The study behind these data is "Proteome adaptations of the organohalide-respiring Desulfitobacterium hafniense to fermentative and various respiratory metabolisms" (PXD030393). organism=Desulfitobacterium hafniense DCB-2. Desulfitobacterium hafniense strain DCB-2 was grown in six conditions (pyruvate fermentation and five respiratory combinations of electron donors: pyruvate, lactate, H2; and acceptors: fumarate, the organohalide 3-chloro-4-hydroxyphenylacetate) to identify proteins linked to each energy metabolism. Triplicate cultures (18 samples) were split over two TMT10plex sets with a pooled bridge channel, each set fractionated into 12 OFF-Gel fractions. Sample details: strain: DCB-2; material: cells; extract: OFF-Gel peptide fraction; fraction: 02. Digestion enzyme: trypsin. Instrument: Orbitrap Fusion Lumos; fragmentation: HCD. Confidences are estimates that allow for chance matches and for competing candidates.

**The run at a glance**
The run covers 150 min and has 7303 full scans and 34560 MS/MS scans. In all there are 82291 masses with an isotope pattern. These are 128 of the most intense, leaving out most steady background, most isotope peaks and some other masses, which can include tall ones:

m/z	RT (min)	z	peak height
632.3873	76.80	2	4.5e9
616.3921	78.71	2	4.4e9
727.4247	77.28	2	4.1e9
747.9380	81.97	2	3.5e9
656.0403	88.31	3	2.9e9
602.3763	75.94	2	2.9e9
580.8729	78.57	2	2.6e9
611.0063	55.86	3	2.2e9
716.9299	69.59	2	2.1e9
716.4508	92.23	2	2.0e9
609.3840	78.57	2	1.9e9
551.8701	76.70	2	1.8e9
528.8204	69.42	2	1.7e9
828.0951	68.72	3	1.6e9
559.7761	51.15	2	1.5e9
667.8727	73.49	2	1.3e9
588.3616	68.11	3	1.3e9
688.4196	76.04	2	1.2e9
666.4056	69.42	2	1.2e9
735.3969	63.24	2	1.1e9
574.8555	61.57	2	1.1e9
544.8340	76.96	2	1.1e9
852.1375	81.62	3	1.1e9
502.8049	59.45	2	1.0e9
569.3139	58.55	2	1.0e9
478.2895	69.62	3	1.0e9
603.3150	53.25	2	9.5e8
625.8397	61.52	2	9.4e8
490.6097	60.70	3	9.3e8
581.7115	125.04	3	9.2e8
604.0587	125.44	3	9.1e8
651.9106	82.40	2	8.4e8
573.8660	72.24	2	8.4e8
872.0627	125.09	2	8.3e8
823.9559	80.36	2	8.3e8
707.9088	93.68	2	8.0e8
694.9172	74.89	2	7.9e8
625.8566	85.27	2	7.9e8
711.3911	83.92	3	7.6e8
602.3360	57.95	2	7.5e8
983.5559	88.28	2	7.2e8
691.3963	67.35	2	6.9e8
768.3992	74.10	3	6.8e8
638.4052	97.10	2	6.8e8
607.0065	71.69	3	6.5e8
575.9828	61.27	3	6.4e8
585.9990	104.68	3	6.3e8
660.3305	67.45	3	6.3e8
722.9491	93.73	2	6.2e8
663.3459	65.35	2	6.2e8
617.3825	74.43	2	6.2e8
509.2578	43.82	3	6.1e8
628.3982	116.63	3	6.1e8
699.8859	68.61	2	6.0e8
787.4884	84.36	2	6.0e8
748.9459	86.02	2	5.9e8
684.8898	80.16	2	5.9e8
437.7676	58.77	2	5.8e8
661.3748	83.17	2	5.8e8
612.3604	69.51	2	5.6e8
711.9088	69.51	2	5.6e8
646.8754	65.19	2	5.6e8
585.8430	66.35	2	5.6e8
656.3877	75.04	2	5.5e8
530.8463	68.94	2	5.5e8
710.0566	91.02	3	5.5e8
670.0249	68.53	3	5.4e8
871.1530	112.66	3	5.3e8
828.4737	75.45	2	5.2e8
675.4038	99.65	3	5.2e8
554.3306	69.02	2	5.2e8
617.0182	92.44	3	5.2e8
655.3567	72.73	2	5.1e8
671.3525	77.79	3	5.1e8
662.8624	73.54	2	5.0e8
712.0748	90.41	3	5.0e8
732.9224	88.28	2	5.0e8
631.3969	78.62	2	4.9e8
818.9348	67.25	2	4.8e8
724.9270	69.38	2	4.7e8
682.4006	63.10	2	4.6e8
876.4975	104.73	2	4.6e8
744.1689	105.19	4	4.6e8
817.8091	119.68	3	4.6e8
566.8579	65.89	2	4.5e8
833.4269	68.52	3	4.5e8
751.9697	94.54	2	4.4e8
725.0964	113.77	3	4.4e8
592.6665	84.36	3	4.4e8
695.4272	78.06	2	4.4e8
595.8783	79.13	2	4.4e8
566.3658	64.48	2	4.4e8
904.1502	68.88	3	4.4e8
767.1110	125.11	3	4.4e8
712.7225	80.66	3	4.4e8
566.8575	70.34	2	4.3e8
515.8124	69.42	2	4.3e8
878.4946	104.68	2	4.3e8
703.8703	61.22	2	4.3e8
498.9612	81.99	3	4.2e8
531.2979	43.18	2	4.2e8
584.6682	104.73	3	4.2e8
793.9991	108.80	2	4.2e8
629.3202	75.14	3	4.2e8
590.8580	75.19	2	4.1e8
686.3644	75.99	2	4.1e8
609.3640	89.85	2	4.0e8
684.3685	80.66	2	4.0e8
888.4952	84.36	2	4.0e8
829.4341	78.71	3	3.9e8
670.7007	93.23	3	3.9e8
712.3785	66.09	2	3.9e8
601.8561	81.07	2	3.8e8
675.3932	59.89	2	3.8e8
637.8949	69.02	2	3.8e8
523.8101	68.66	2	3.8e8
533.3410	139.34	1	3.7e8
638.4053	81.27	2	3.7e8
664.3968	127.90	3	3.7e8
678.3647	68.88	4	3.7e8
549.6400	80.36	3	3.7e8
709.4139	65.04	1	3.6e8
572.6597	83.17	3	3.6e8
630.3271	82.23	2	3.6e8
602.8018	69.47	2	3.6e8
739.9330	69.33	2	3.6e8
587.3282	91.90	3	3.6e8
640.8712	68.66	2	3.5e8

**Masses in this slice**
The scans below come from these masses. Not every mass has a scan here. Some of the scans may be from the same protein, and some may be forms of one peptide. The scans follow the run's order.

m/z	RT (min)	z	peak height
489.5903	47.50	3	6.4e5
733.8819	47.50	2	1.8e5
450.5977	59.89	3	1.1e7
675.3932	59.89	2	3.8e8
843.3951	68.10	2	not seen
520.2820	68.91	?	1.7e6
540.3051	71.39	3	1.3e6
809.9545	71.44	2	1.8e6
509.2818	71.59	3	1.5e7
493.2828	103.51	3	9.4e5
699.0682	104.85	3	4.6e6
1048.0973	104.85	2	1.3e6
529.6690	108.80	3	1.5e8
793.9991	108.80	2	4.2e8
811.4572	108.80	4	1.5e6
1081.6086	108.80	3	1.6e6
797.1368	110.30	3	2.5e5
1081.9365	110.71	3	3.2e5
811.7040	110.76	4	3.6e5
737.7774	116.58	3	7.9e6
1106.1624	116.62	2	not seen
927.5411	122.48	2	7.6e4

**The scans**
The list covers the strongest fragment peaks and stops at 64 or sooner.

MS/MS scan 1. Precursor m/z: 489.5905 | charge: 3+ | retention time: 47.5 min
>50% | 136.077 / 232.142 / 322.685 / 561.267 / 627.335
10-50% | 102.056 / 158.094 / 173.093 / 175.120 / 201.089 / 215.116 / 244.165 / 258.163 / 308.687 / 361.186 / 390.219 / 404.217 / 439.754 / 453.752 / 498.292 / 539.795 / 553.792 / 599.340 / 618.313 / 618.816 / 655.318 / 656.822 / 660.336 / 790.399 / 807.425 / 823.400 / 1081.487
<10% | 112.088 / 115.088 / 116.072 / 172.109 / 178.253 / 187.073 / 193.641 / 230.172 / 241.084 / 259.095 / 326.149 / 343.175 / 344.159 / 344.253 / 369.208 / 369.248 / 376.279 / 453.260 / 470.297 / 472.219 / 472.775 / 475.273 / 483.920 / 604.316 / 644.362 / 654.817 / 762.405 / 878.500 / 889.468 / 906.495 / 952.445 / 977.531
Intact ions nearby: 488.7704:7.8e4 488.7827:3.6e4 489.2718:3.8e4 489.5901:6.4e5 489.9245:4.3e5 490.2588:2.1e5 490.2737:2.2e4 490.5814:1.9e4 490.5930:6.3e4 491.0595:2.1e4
Ion assignments: 561.27 (y5), 232.14 (y2), 627.34 (b3-NH3), 322.69 (b3^2), 136.08 (Imm-Y), 361.19 (y3), 790.40 (b4-NH3), 553.79 (b7^2), 175.12 (y1), 660.34 (y6), 158.09 (y1-NH3), 404.22 (b4^2), 453.75 (b5^2), 823.40 (y7), 498.29 (b2-NH3), 102.06 (Imm-E), 618.82 (b8^2 iso1), 201.09 (AE internal), 215.12 (y2-NH3), 173.09 (AE-CO internal), 807.43 (b4), 258.16 (b2^2), 618.31 (b8^2), 1081.49 (y9), 644.36 (b3), 112.09 (Imm-R-NH3), 230.17 (cleaved tag), 193.64 (b1^2), 952.45 (y8), 906.50 (b5), 344.16 (y3-NH3), 889.47 (b5-NH3), 472.22 (y4-H2O), 878.50 (a5), 977.53 (b6), 259.10 (EE internal), 241.08 (EE-H2O internal), 343.18 (y3-H2O), 187.07 (EG internal)
Top hit: [TMT6plex]-REEYVAEEGR
Match confidence: confident

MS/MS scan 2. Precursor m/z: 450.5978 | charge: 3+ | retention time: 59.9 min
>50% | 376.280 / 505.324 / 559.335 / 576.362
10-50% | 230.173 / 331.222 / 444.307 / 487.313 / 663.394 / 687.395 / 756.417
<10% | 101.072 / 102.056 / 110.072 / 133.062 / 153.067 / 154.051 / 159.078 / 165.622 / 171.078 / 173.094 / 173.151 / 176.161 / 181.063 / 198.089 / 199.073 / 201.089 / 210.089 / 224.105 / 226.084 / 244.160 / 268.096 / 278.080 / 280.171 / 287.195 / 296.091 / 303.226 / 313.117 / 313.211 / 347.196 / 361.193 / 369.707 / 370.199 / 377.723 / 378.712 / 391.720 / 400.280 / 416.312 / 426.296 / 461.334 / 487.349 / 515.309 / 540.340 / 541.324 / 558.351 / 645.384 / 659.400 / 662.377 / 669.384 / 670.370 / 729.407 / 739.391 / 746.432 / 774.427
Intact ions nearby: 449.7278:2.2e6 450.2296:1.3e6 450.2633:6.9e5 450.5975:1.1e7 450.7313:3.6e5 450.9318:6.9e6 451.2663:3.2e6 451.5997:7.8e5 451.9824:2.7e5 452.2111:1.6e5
Ion assignments: 559.34 (b3), 505.32 (y2), 376.28 (y1), 576.36 (y3), 444.31 (b2), 331.22 (b1), 230.17 (cleaved tag), 687.40 (b4), 487.31 (y2-H2O), 756.42 (b5-H2O), 663.39 (y4), 774.43 (b5), 659.40 (a4), 416.31 (a2), 244.16 (y2-H2O^2), 101.07 (Imm-Q), 303.23 (a1), 173.09 (AE-CO internal), 558.35 (y3-H2O), 746.43 (a5), 102.06 (Imm-E), 159.08 (SA internal), 426.30 (b2-H2O), 645.38 (y4-H2O), 201.09 (AE internal), 541.32 (b3-H2O), 280.17 (y3-NH3^2), 669.38 (b4-H2O), 670.37 (b4-NH3)
Top hit: [TMT6plex]-TLDQSAEK[TMT6plex]
Match confidence: confident

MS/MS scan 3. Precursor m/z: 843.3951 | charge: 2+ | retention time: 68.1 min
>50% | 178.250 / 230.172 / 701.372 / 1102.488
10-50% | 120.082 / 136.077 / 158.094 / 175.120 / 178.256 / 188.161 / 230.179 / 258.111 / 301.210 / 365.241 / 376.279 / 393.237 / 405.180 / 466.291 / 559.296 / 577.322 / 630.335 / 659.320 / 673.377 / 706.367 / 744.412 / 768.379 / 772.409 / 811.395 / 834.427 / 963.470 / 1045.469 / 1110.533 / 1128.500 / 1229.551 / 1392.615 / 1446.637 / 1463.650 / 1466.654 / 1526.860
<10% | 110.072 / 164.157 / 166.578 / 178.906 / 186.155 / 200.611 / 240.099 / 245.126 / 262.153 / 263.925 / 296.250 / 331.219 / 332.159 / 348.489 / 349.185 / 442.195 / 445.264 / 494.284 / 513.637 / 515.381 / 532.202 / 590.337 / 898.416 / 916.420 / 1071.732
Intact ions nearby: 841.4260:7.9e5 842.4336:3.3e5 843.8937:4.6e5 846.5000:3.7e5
Ion assignments: 230.17 (cleaved tag), 811.40 (prec-CH4SO^2), 963.47 (b6-CH4SO), 136.08 (Imm-Y), 175.12 (y1), 1229.55 (y10-CH4SO), 659.32 (y5), 365.24 (a1), 706.37 (b4-CH4SO), 834.43 (b5-CH4SO), 158.09 (y1-NH3), 120.08 (Imm-F), 1045.47 (y8), 466.29 (a2), 1110.53 (b7-CH4SO), 393.24 (b1), 577.32 (b3-CH4SO), 1128.50 (y9-CH4SO), 494.28 (b2), 245.13 (y2-NH3), 262.15 (y2), 332.16 (y3-NH3), 916.42 (y7), 898.42 (b5), 349.19 (y3)
Top hit: [TMT6plex]-YTM[Oxidation]EQEFYSSR
Match confidence: confident

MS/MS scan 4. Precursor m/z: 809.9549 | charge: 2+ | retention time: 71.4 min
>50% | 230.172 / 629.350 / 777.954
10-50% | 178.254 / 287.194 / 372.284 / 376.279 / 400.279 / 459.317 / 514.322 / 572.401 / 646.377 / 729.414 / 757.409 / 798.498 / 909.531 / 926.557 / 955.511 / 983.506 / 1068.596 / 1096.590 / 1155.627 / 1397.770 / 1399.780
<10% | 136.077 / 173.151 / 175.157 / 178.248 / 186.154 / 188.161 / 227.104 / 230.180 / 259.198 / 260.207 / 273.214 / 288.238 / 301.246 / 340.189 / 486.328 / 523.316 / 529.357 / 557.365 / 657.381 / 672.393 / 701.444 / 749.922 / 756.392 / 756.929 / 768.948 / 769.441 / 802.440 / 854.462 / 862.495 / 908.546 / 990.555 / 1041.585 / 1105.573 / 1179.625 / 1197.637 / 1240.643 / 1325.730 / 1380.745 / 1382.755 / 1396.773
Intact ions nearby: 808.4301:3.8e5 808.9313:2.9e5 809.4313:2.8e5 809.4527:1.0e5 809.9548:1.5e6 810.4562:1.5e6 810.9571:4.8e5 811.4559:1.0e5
Ion assignments: 629.35 (b4), 777.95 (prec-CH4SO^2), 230.17 (cleaved tag), 798.50 (y5-CH4SO), 757.41 (b5), 983.51 (b7), 1068.60 (a8), 459.32 (y2-CH4SO), 372.28 (a2), 287.19 (b1), 376.28 (y1), 1096.59 (b8), 926.56 (y6-CH4SO), 729.41 (a5), 514.32 (b3), 572.40 (y3-CH4SO), 400.28 (b2), 1155.63 (y8-CH4SO), 955.51 (a7), 259.20 (a1), 862.50 (y5), 1179.63 (b9-CH4SO), 854.46 (b6), 701.44 (y4-CH4SO), 1041.59 (y7-CH4SO), 340.19 (PEI internal), 486.33 (a3), 523.32 (y2), 990.56 (y6)
Top hit: [TMT6plex]-GINDQPEIM[Oxidation]K[TMT6plex]
Match confidence: confident

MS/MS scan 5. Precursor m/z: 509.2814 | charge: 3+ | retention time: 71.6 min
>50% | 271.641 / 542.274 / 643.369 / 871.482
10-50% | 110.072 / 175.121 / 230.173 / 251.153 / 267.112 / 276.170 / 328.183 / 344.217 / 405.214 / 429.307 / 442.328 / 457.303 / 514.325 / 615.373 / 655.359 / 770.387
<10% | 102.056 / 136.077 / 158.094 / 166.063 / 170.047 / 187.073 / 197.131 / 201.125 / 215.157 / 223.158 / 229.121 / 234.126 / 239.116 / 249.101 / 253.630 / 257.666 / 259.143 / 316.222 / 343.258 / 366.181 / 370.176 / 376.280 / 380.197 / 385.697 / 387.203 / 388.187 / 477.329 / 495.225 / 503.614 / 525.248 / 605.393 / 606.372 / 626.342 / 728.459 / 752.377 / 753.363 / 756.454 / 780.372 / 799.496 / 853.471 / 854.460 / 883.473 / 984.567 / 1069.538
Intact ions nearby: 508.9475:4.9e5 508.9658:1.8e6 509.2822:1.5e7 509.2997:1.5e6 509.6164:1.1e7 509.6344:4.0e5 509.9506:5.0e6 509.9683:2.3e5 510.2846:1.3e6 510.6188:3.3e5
Ion assignments: 643.37 (b4), 271.64 (y4^2), 871.48 (b6), 542.27 (y4), 276.17 (y2), 514.33 (b3), 405.21 (y3), 344.22 (b1), 770.39 (y6), 110.07 (Imm-H), 457.30 (b2), 655.36 (y5), 615.37 (a4), 175.12 (y1), 230.17 (cleaved tag), 429.31 (a2), 267.11 (HE internal), 328.18 (y5^2), 251.15 (LH internal), 102.06 (Imm-E), 187.07 (GE internal), 756.45 (b5), 387.20 (y3-H2O), 366.18 (DLH internal), 525.25 (y4-NH3), 229.12 (ID internal), 984.57 (b7), 883.47 (y7), 158.09 (y1-NH3), 316.22 (a1), 201.13 (ID-CO internal), 385.70 (y6^2), 1069.54 (y9), 239.12 (HE-CO internal), 380.20 (LHE internal), 223.16 (LH-CO internal), 495.23 (DLHE internal), 249.10 (HE-H2O internal), 259.14 (y2-NH3), 753.36 (y6-NH3), 854.46 (b6-NH3), 626.34 (b4-NH3), 388.19 (y3-NH3), 728.46 (a5), 853.47 (b6-H2O), 752.38 (y6-H2O)
Top hit: [TMT6plex]-NIGEIDLHETR
Match confidence: confident

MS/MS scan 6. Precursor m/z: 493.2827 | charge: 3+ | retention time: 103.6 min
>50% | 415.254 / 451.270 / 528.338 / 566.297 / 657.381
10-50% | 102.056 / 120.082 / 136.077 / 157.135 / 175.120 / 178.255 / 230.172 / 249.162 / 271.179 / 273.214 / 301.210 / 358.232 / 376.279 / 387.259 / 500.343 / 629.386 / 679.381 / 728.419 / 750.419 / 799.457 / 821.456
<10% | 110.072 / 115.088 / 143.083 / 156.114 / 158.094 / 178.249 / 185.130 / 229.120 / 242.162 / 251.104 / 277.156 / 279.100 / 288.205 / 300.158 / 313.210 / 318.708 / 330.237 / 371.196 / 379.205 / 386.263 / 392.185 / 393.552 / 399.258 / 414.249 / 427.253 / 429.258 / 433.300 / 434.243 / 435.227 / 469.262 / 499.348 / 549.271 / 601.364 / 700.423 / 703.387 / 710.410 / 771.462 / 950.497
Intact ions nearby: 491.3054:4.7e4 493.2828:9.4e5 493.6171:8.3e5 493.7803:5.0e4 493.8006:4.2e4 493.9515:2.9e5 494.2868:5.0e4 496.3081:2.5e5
Ion assignments: 415.25 (b2), 528.34 (b3), 657.38 (b4), 451.27 (y3), 566.30 (y4), 500.34 (a3), 821.46 (y7), 728.42 (b5), 679.38 (y5), 175.12 (y1), 750.42 (y6), 230.17 (cleaved tag), 102.06 (Imm-E), 301.21 (b1), 136.08 (Imm-Y), 629.39 (a4), 799.46 (b6), 271.18 (y2-NH3), 387.26 (a2), 157.14 (AL-CO internal), 249.16 (YI-CO internal), 273.21 (a1), 300.16 (ALD internal), 279.10 (DY internal), 251.10 (DY-CO internal), 288.21 (y2), 700.42 (a5), 392.19 (LDY internal), 158.09 (y1-NH3), 229.12 (LD internal), 434.24 (y3-NH3), 115.09 (AA-CO internal), 185.13 (AL internal), 771.46 (a6), 549.27 (y4-NH3), 371.20 (AALD internal), 143.08 (AA internal), 277.16 (YI internal), 710.41 (b5-H2O), 950.50 (y8)
Top hit: [TMT6plex]-ANLEAALDYIR
Match confidence: confident

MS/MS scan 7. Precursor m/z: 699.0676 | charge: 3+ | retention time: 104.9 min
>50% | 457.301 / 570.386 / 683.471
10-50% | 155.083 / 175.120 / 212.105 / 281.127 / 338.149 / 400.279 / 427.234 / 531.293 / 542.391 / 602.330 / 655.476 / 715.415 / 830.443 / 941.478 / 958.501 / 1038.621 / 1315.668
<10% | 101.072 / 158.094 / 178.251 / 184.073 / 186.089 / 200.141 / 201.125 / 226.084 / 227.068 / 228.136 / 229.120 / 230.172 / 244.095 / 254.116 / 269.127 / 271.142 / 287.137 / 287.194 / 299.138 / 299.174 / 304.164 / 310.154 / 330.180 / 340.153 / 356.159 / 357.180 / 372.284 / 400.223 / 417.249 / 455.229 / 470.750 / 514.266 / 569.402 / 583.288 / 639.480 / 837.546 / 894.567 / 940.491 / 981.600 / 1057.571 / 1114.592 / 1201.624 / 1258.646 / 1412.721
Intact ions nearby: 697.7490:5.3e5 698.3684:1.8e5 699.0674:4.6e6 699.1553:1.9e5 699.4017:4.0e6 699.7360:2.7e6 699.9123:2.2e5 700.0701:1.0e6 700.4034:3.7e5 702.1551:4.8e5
Ion assignments: 570.39 (b4), 683.47 (b5), 457.30 (b3), 542.39 (a4), 958.50 (y8), 715.42 (y6), 830.44 (y7), 602.33 (y5), 175.12 (y1), 212.11 (PGG internal), 531.29 (y4), 655.48 (a5), 1315.67 (y13), 1038.62 (b10), 155.08 (PG internal), 400.28 (b2), 941.48 (y8-NH3), 1114.59 (y10), 287.19 (b1), 304.16 (y2), 372.28 (a2), 230.17 (cleaved tag), 1412.72 (y14), 356.16 (PGGSG internal), 244.10 (QD internal), 299.14 (PGGS internal), 417.25 (y3), 1057.57 (y9), 1201.62 (y11), 1258.65 (y12), 287.14 (y2-NH3), 514.27 (y4-NH3), 981.60 (b9), 299.17 (LAN internal), 837.55 (b7), 357.18 (QDL internal), 470.75 (y8-H2O^2), 894.57 (b8), 940.49 (y8-H2O), 455.23 (PGGSGV internal), 186.09 (AN internal), 200.14 (VQ-CO internal), 228.14 (VQ internal), 158.09 (y1-NH3), 201.13 (DL-CO internal), 400.22 (y3-NH3), 229.12 (DL internal), 101.07 (Imm-Q)
Top hit: [TMT6plex]-GIGILPGGSGVQDLANIER
Match confidence: confident

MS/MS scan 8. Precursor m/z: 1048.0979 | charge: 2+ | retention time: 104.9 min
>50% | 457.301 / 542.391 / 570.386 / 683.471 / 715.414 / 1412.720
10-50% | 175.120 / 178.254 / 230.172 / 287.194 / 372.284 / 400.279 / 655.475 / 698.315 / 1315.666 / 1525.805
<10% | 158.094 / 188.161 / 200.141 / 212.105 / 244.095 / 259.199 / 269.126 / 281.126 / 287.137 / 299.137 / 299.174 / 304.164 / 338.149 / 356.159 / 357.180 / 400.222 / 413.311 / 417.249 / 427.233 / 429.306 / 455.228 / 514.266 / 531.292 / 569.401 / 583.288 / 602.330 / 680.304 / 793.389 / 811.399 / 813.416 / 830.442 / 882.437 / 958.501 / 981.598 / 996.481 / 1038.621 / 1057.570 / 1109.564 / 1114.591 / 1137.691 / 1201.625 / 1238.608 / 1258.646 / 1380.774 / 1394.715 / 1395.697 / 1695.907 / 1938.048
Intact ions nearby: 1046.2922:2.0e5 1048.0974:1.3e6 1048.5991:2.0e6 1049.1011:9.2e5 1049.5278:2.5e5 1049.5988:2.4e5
Same neutral mass as scan 7, in a different charge state and at about the same time. The peaks in common include scan 7's y7, y8, y9, y10, y11, y12, y13 and y14.
Ion assignments: 457.30 (b3), 570.39 (b4), 1412.72 (y14), 715.41 (y6), 542.39 (a4), 683.47 (b5), 287.19 (b1), 175.12 (y1), 372.28 (a2), 230.17 (cleaved tag), 400.28 (b2), 1525.81 (y15), 655.48 (a5), 1315.67 (y13), 455.23 (PGGSGV internal), 602.33 (y5), 1038.62 (b10), 830.44 (y7), 259.20 (a1), 1695.91 (y17), 514.27 (y4-NH3), 1395.70 (y14-NH3), 299.17 (LAN internal), 1380.77 (b13), 1114.59 (y10), 1137.69 (b11), 531.29 (y4), 304.16 (y2), 958.50 (y8), 1258.65 (y12), 287.14 (y2-NH3), 429.31 (a3), 417.25 (y3), 1201.63 (y11), 299.14 (PGGS internal), 356.16 (PGGSG internal), 244.10 (QD internal), 981.60 (b9), 1057.57 (y9), 357.18 (QDL internal), 212.11 (PGG internal), 813.42 (y7-NH3), 1394.72 (y14-H2O), 158.09 (y1-NH3), 400.22 (y3-NH3)
Top hit: [TMT6plex]-GIGILPGGSGVQDLANIER
Match confidence: confident

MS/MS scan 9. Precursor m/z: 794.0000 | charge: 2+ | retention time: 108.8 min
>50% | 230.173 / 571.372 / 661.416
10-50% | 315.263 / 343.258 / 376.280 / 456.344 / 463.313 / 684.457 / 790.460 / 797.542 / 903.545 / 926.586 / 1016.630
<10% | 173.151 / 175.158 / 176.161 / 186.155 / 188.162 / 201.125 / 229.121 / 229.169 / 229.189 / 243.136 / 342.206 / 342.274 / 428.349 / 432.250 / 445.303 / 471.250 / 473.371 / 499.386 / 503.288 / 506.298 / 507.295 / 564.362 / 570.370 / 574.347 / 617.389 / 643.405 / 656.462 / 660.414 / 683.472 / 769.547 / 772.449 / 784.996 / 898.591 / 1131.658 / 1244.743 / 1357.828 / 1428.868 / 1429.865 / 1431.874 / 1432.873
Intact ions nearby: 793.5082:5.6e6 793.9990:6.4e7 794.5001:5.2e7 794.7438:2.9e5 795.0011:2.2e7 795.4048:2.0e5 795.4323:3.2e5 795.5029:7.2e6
Ion assignments: 571.37 (b3), 661.42 (y4), 230.17 (cleaved tag), 343.26 (b1), 684.46 (b4), 926.59 (b6), 797.54 (b5), 315.26 (a1), 456.34 (b2), 463.31 (y2), 790.46 (y5), 903.55 (y6), 376.28 (y1), 1016.63 (y7), 1131.66 (y8), 772.45 (y5-H2O), 1244.74 (y9), 342.21 (IDI internal), 564.36 (y3), 656.46 (a4), 428.35 (a2), 898.59 (a6), 643.41 (y4-H2O), 229.12 (ID internal), 769.55 (a5), 785.00 (prec-H2O^2), 201.13 (ID-CO internal), 243.14 (LE internal), 471.25 (DILE internal), 445.30 (y2-H2O)
Top hit: [TMT6plex]-LIDILEPTSK[TMT6plex]
Match confidence: confident

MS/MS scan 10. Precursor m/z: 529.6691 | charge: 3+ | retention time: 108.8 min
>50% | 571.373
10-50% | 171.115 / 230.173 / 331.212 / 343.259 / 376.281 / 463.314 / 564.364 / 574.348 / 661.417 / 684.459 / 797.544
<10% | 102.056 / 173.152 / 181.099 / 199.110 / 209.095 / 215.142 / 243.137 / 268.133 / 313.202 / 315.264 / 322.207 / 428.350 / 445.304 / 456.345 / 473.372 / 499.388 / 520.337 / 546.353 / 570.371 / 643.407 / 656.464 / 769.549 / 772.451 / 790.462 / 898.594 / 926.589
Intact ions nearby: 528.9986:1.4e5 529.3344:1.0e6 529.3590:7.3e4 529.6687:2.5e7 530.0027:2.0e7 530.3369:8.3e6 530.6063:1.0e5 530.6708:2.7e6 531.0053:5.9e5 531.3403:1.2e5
The same neutral mass as scan 9, at another charge and at about the same time. Shared peaks include scan 9's b4, b5, b6, y1, y2, y3, y4 and y5.
Ion assignments: 571.37 (b3), 463.31 (y2), 684.46 (b4), 661.42 (y4), 564.36 (y3), 230.17 (cleaved tag), 331.21 (y4^2), 376.28 (y1), 797.54 (b5), 343.26 (b1), 171.12 (PT-CO internal), 456.35 (b2), 102.06 (Imm-E), 199.11 (PT internal), 926.59 (b6), 315.26 (a1), 656.46 (a4), 181.10 (PT-H2O internal), 643.41 (y4-H2O), 772.45 (y5-H2O), 546.35 (y3-H2O), 243.14 (LE internal), 769.55 (a5), 790.46 (y5), 428.35 (a2), 445.30 (y2-H2O), 898.59 (a6), 322.21 (y4-H2O^2), 215.14 (LE-CO internal)
Top hit: [TMT6plex]-LIDILEPTSK[TMT6plex]
Match confidence: confident

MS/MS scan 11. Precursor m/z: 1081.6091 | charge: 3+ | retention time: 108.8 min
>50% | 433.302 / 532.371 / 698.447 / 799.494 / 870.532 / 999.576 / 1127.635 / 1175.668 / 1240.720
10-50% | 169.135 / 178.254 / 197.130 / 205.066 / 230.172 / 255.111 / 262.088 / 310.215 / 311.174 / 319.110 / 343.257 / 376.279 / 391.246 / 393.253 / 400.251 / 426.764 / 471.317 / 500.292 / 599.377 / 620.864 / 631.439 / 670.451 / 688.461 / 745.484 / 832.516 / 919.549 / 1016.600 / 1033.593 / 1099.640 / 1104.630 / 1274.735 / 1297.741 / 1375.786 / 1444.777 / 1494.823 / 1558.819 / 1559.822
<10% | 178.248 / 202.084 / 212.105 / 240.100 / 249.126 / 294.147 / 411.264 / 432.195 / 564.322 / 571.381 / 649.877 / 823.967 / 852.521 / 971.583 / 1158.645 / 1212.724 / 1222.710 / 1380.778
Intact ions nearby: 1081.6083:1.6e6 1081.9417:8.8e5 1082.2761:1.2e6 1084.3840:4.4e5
Ion assignments: 433.30 (y2), 1127.64 (b8), 999.58 (b7), 698.45 (b4), 532.37 (y3), 870.53 (b6), 799.49 (b5), 1240.72 (b9), 1175.67 (y11), 230.17 (cleaved tag), 169.14 (PV-CO internal), 599.38 (b3), 1104.63 (y10), 1297.74 (b10), 832.52 (y7), 745.48 (y6), 919.55 (y8), 376.28 (y1), 1033.59 (y9), 197.13 (PV internal), 688.46 (y5), 471.32 (b2), 319.11 (GM[Oxidation]N internal), 1494.82 (b12-CH4SO), 343.26 (b1), 1375.79 (y13), 1274.74 (y12), 1559.82 (b12 iso1), 262.09 (M[Oxidation]N internal), 631.44 (y4), 670.45 (a4), 1558.82 (b12), 311.17 (NPV internal), 1099.64 (a8), 1444.78 (b11), 310.22 (PVL internal), 205.07 (GM[Oxidation] internal), 1158.65 (y11-NH3), 432.20 (LGM[Oxidation]N internal), 971.58 (a7), 1212.72 (a9), 1380.78 (b11-CH4SO), 1222.71 (b9-H2O), 411.26 (PVLT internal), 571.38 (a3), 852.52 (b6-H2O), 202.08 (NS internal), 212.11 (NP internal)
Top hit: [TMT6plex]-LQQVTAEQLGM[Oxidation]NPVLTVAANSSGGVVGK[TMT6plex]
Match confidence: confident

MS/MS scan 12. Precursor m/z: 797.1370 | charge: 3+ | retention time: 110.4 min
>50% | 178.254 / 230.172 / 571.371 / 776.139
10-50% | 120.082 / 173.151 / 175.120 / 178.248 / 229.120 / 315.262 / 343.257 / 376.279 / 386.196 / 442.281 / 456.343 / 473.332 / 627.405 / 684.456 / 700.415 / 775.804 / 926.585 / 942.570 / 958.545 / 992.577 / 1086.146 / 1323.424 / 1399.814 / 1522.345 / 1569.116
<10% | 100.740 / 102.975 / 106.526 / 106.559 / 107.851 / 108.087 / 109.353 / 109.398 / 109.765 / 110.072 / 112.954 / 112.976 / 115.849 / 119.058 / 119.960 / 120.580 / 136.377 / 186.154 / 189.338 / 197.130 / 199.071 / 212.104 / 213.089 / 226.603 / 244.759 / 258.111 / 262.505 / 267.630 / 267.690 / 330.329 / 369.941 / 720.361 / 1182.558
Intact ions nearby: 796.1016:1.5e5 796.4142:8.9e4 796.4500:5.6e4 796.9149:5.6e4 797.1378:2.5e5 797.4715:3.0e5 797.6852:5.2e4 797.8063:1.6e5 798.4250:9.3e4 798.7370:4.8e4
Against scan 10, this peptide measures about 802.40 Da heavier. Recurring here: scan 10's b1, b2, b3, b4 and b6.
Ion assignments: 230.17 (cleaved tag), 571.37 (b3), 776.14 (prec-CH4SO^3 iso1), 684.46 (b4), 442.28 (y4-CH4SO), 775.80 (prec-CH4SO^3), 343.26 (b1), 175.12 (y1), 315.26 (a1), 456.34 (b2), 926.59 (b6), 942.57 (b13^2)
Top hit: [TMT6plex]-LIDILEPTSK[TMT6plex]TVDALM[Oxidation]R
Match confidence: probable

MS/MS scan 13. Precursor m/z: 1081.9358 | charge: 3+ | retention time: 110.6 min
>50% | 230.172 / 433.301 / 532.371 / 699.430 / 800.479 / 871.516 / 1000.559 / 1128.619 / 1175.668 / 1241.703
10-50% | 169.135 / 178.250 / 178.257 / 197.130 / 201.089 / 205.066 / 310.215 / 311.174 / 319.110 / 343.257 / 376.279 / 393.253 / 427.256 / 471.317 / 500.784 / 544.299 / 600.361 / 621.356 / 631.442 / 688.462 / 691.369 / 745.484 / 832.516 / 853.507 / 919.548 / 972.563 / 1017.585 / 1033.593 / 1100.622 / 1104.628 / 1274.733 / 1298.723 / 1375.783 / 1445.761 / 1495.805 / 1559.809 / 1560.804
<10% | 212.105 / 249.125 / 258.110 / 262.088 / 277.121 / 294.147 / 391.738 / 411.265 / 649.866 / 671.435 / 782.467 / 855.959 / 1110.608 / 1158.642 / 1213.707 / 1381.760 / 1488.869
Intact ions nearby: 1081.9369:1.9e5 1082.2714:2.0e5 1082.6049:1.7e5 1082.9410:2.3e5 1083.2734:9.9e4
Against scan 11, this peptide measures about 0.98 Da heavier. Recurring here: that scan's y6, y7, y8, y9, y10, y11, y12 and y13. Shifted by that mass: scan 11's b3 to 600.36, b4 to 699.43, b5 to 800.48, b6 to 871.52, b7 to 1000.56.
Ion assignments: 1128.62 (b8), 433.30 (y2), 1000.56 (b7), 800.48 (b5), 532.37 (y3), 699.43 (b4), 871.52 (b6), 1175.67 (y11), 1241.70 (b9), 230.17 (cleaved tag), 600.36 (b3), 169.14 (PV-CO internal), 1033.59 (y9), 919.55 (y8), 197.13 (PV internal), 745.48 (y6), 376.28 (y1), 1298.72 (b10), 832.52 (y7), 1104.63 (y10), 688.46 (y5), 319.11 (GM[Oxidation]N internal), 1375.78 (y13), 311.17 (NPV internal), 972.56 (a7), 1274.73 (y12), 343.26 (b1), 853.51 (b6-H2O), 1560.80 (b12 iso1), 1445.76 (b11), 205.07 (GM[Oxidation] internal), 1100.62 (a8), 310.22 (PVL internal), 471.32 (b2), 201.09 (AE internal), 631.44 (y4), 1495.81 (b12-CH4SO), 1559.81 (b12), 1158.64 (y11-NH3), 262.09 (M[Oxidation]N internal), 1110.61 (b8-H2O), 258.11 (QQ[Deamidated] internal), 411.27 (PVLT internal), 1488.87 (y14), 1213.71 (a9), 671.44 (y5-NH3), 782.47 (b5-H2O), 1381.76 (b11-CH4SO), 212.11 (NP internal)
Top hit: [TMT6plex]-LQQ[Deamidated]VTAEQLGM[Oxidation]NPVLTVAANSSGGVVGK[TMT6plex]
Match confidence: probable
Next best: [TMT6plex]-LQ[Deamidated]QVTAEQLGM[Oxidation]NPVLTVAANSSGGVVGK[TMT6plex] (unlikely)
The peaks do not settle the modification site.

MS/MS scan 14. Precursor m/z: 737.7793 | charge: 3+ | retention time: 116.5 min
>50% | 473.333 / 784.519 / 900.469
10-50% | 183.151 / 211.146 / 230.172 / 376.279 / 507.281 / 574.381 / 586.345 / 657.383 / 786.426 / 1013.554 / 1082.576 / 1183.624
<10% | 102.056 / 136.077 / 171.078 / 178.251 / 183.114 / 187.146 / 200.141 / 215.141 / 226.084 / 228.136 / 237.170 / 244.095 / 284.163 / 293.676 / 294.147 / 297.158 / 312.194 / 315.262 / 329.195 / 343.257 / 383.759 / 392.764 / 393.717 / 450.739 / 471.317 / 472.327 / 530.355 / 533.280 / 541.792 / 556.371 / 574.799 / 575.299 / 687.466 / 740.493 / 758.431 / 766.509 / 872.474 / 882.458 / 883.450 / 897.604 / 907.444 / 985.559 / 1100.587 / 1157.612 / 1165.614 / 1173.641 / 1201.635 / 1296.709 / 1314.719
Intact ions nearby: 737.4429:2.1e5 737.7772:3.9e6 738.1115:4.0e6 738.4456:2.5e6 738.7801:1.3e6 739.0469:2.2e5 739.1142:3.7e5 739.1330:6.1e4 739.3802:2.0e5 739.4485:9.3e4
Ion assignments: 473.33 (y2), 900.47 (b6), 784.52 (y5), 786.43 (b5), 586.35 (b3), 657.38 (b4), 574.38 (y3), 1183.62 (b9-H2O), 376.28 (y1), 230.17 (cleaved tag), 183.15 (LP-CO internal), 1013.55 (b7), 211.15 (LP internal), 1082.58 (b8-H2O), 312.19 (PLT internal), 471.32 (b2), 1201.64 (b9), 687.47 (y4), 1100.59 (b8), 343.26 (b1), 244.10 (QD internal), 872.47 (a6), 766.51 (y5-H2O), 215.14 (TL internal), 897.60 (y6), 985.56 (a7), 1314.72 (b10), 758.43 (a5), 556.37 (y8^2), 1296.71 (b10-H2O), 237.17 (y2^2), 200.14 (NL-CO internal), 102.06 (Imm-E), 187.15 (TL-CO internal), 315.26 (a1), 882.46 (b6-H2O), 228.14 (NL internal), 883.45 (b6-NH3), 1173.64 (a9), 383.76 (y5-H2O^2), 392.76 (y5^2)
Top hit: [TMT6plex]-IQDAENLSTLLPLTPK[TMT6plex]
Match confidence: confident

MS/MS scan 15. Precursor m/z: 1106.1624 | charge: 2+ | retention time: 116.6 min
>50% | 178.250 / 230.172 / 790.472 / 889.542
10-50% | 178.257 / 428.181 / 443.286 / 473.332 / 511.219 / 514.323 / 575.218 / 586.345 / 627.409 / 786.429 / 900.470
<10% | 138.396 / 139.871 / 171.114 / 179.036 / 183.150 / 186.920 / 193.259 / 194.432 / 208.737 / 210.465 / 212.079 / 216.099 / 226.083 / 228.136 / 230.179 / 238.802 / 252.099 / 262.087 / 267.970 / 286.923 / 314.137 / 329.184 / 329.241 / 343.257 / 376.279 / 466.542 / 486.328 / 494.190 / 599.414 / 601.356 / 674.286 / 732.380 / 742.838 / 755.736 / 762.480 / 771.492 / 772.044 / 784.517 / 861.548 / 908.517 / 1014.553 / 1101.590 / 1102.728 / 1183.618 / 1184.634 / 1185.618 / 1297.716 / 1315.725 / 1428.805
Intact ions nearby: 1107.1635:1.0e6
Same neutral mass as scan 14, at another charge and at about the same time. Recurring here: that scan's b1, b3, b5, b6, y1, y2 and y5.
Ion assignments: 230.17 (cleaved tag), 473.33 (y2), 586.35 (b3), 900.47 (b6), 786.43 (b5), 376.28 (y1), 343.26 (b1), 1183.62 (b9-H2O), 784.52 (y5)
Top hit: [TMT6plex]-IQDAENLSTLLPLTPK[TMT6plex]
Match confidence: probable

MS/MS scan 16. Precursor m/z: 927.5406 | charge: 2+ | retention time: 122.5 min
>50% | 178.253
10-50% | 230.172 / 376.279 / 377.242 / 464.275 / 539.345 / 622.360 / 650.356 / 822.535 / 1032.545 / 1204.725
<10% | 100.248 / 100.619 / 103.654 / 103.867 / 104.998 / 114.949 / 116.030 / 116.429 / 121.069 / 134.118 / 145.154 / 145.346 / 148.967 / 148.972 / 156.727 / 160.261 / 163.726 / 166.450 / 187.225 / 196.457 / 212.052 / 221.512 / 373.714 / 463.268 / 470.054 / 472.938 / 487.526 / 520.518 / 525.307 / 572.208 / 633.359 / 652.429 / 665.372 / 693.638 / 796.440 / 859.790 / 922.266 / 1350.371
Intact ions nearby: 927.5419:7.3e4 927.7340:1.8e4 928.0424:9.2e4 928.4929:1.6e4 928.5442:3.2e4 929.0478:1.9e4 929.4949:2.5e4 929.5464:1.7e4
Ion assignments: 230.17 (cleaved tag), 464.28 (b2), 822.54 (y5), 622.36 (a3), 377.24 (b1), 1204.73 (y9), 539.35 (y2), 650.36 (b3), 1032.55 (b7), 376.28 (y1), 652.43 (y3)
Top hit: [TMT6plex]-FSWPGLDGLIYK[TMT6plex]
Match confidence: confident

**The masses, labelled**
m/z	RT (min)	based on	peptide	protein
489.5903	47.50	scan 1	[TMT6plex]-REEYVAEEGR	SAM-dependent methyltransferase (B8FTY0)
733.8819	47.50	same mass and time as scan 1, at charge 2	[TMT6plex]-REEYVAEEGR	SAM-dependent methyltransferase (B8FTY0)
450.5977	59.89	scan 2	[TMT6plex]-TLDQSAEK[TMT6plex]	rpsJ
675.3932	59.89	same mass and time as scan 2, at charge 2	[TMT6plex]-TLDQSAEK[TMT6plex]	rpsJ
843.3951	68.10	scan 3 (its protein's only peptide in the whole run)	[TMT6plex]-YTM[Oxidation]EQEFYSSR	Aspartate racemase (B8G1A4) (rests on one peptide)
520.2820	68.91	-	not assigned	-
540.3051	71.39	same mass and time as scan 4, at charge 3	[TMT6plex]-GINDQPEIM[Oxidation]K[TMT6plex]	Lysine 2,3-aminomutase YodO family protein (B8G275)
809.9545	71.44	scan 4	[TMT6plex]-GINDQPEIM[Oxidation]K[TMT6plex]	Lysine 2,3-aminomutase YodO family protein (B8G275)
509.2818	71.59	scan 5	[TMT6plex]-NIGEIDLHETR	Lysine 2,3-aminomutase YodO family protein (B8G275)
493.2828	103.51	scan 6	[TMT6plex]-ANLEAALDYIR	Lysine 2,3-aminomutase YodO family protein (B8G275)
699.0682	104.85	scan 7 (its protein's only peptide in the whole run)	[TMT6plex]-GIGILPGGSGVQDLANIER	Cobyrinic acid ac-diamide synthase (B8FTP9) (rests on one peptide)
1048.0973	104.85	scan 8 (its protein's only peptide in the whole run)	[TMT6plex]-GIGILPGGSGVQDLANIER	Cobyrinic acid ac-diamide synthase (B8FTP9) (rests on one peptide)
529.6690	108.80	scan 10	[TMT6plex]-LIDILEPTSK[TMT6plex]	rpsJ
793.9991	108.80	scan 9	[TMT6plex]-LIDILEPTSK[TMT6plex]	rpsJ
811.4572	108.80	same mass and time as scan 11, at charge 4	[TMT6plex]-LQQVTAEQLGM[Oxidation]NPVLTVAANSSGGVVGK[TMT6plex]	L-lactate permease (B8FPJ2)
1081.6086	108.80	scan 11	[TMT6plex]-LQQVTAEQLGM[Oxidation]NPVLTVAANSSGGVVGK[TMT6plex]	L-lactate permease (B8FPJ2)
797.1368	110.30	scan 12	[TMT6plex]-LIDILEPTSK[TMT6plex]TVDALM[Oxidation]R	rpsJ
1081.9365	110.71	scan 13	[TMT6plex]-LQQ[Deamidated]VTAEQLGM[Oxidation]NPVLTVAANSSGGVVGK[TMT6plex] (site uncertain)	L-lactate permease (B8FPJ2)
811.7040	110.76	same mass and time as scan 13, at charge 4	[TMT6plex]-LQQ[Deamidated]VTAEQLGM[Oxidation]NPVLTVAANSSGGVVGK[TMT6plex] (site uncertain)	L-lactate permease (B8FPJ2)
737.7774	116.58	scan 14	[TMT6plex]-IQDAENLSTLLPLTPK[TMT6plex]	Lysine 2,3-aminomutase YodO family protein (B8G275)
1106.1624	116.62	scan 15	[TMT6plex]-IQDAENLSTLLPLTPK[TMT6plex]	Lysine 2,3-aminomutase YodO family protein (B8G275)
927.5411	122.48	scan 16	[TMT6plex]-FSWPGLDGLIYK[TMT6plex]	L-lactate permease (B8FPJ2)

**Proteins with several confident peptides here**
- Scans 2, 9, 10 and 12: 3 peptides of Small ribosomal subunit protein uS10 (rpsJ, B8G1W5). These scans cover residues 17-24 and 73-89 of its 102 residues.
- Scans 4, 5, 6, 14 and 15: 4 peptides of Lysine 2,3-aminomutase YodO family protein (Dhaf_1337, B8G275). These scans cover residues 74-89, 182-203 and 309-318 of its 413 residues.
- Scans 11, 13 and 16: 2 peptides of L-lactate permease (Dhaf_3406, B8FPJ2). These scans cover residues 332-343 and 464-491 of its 554 residues.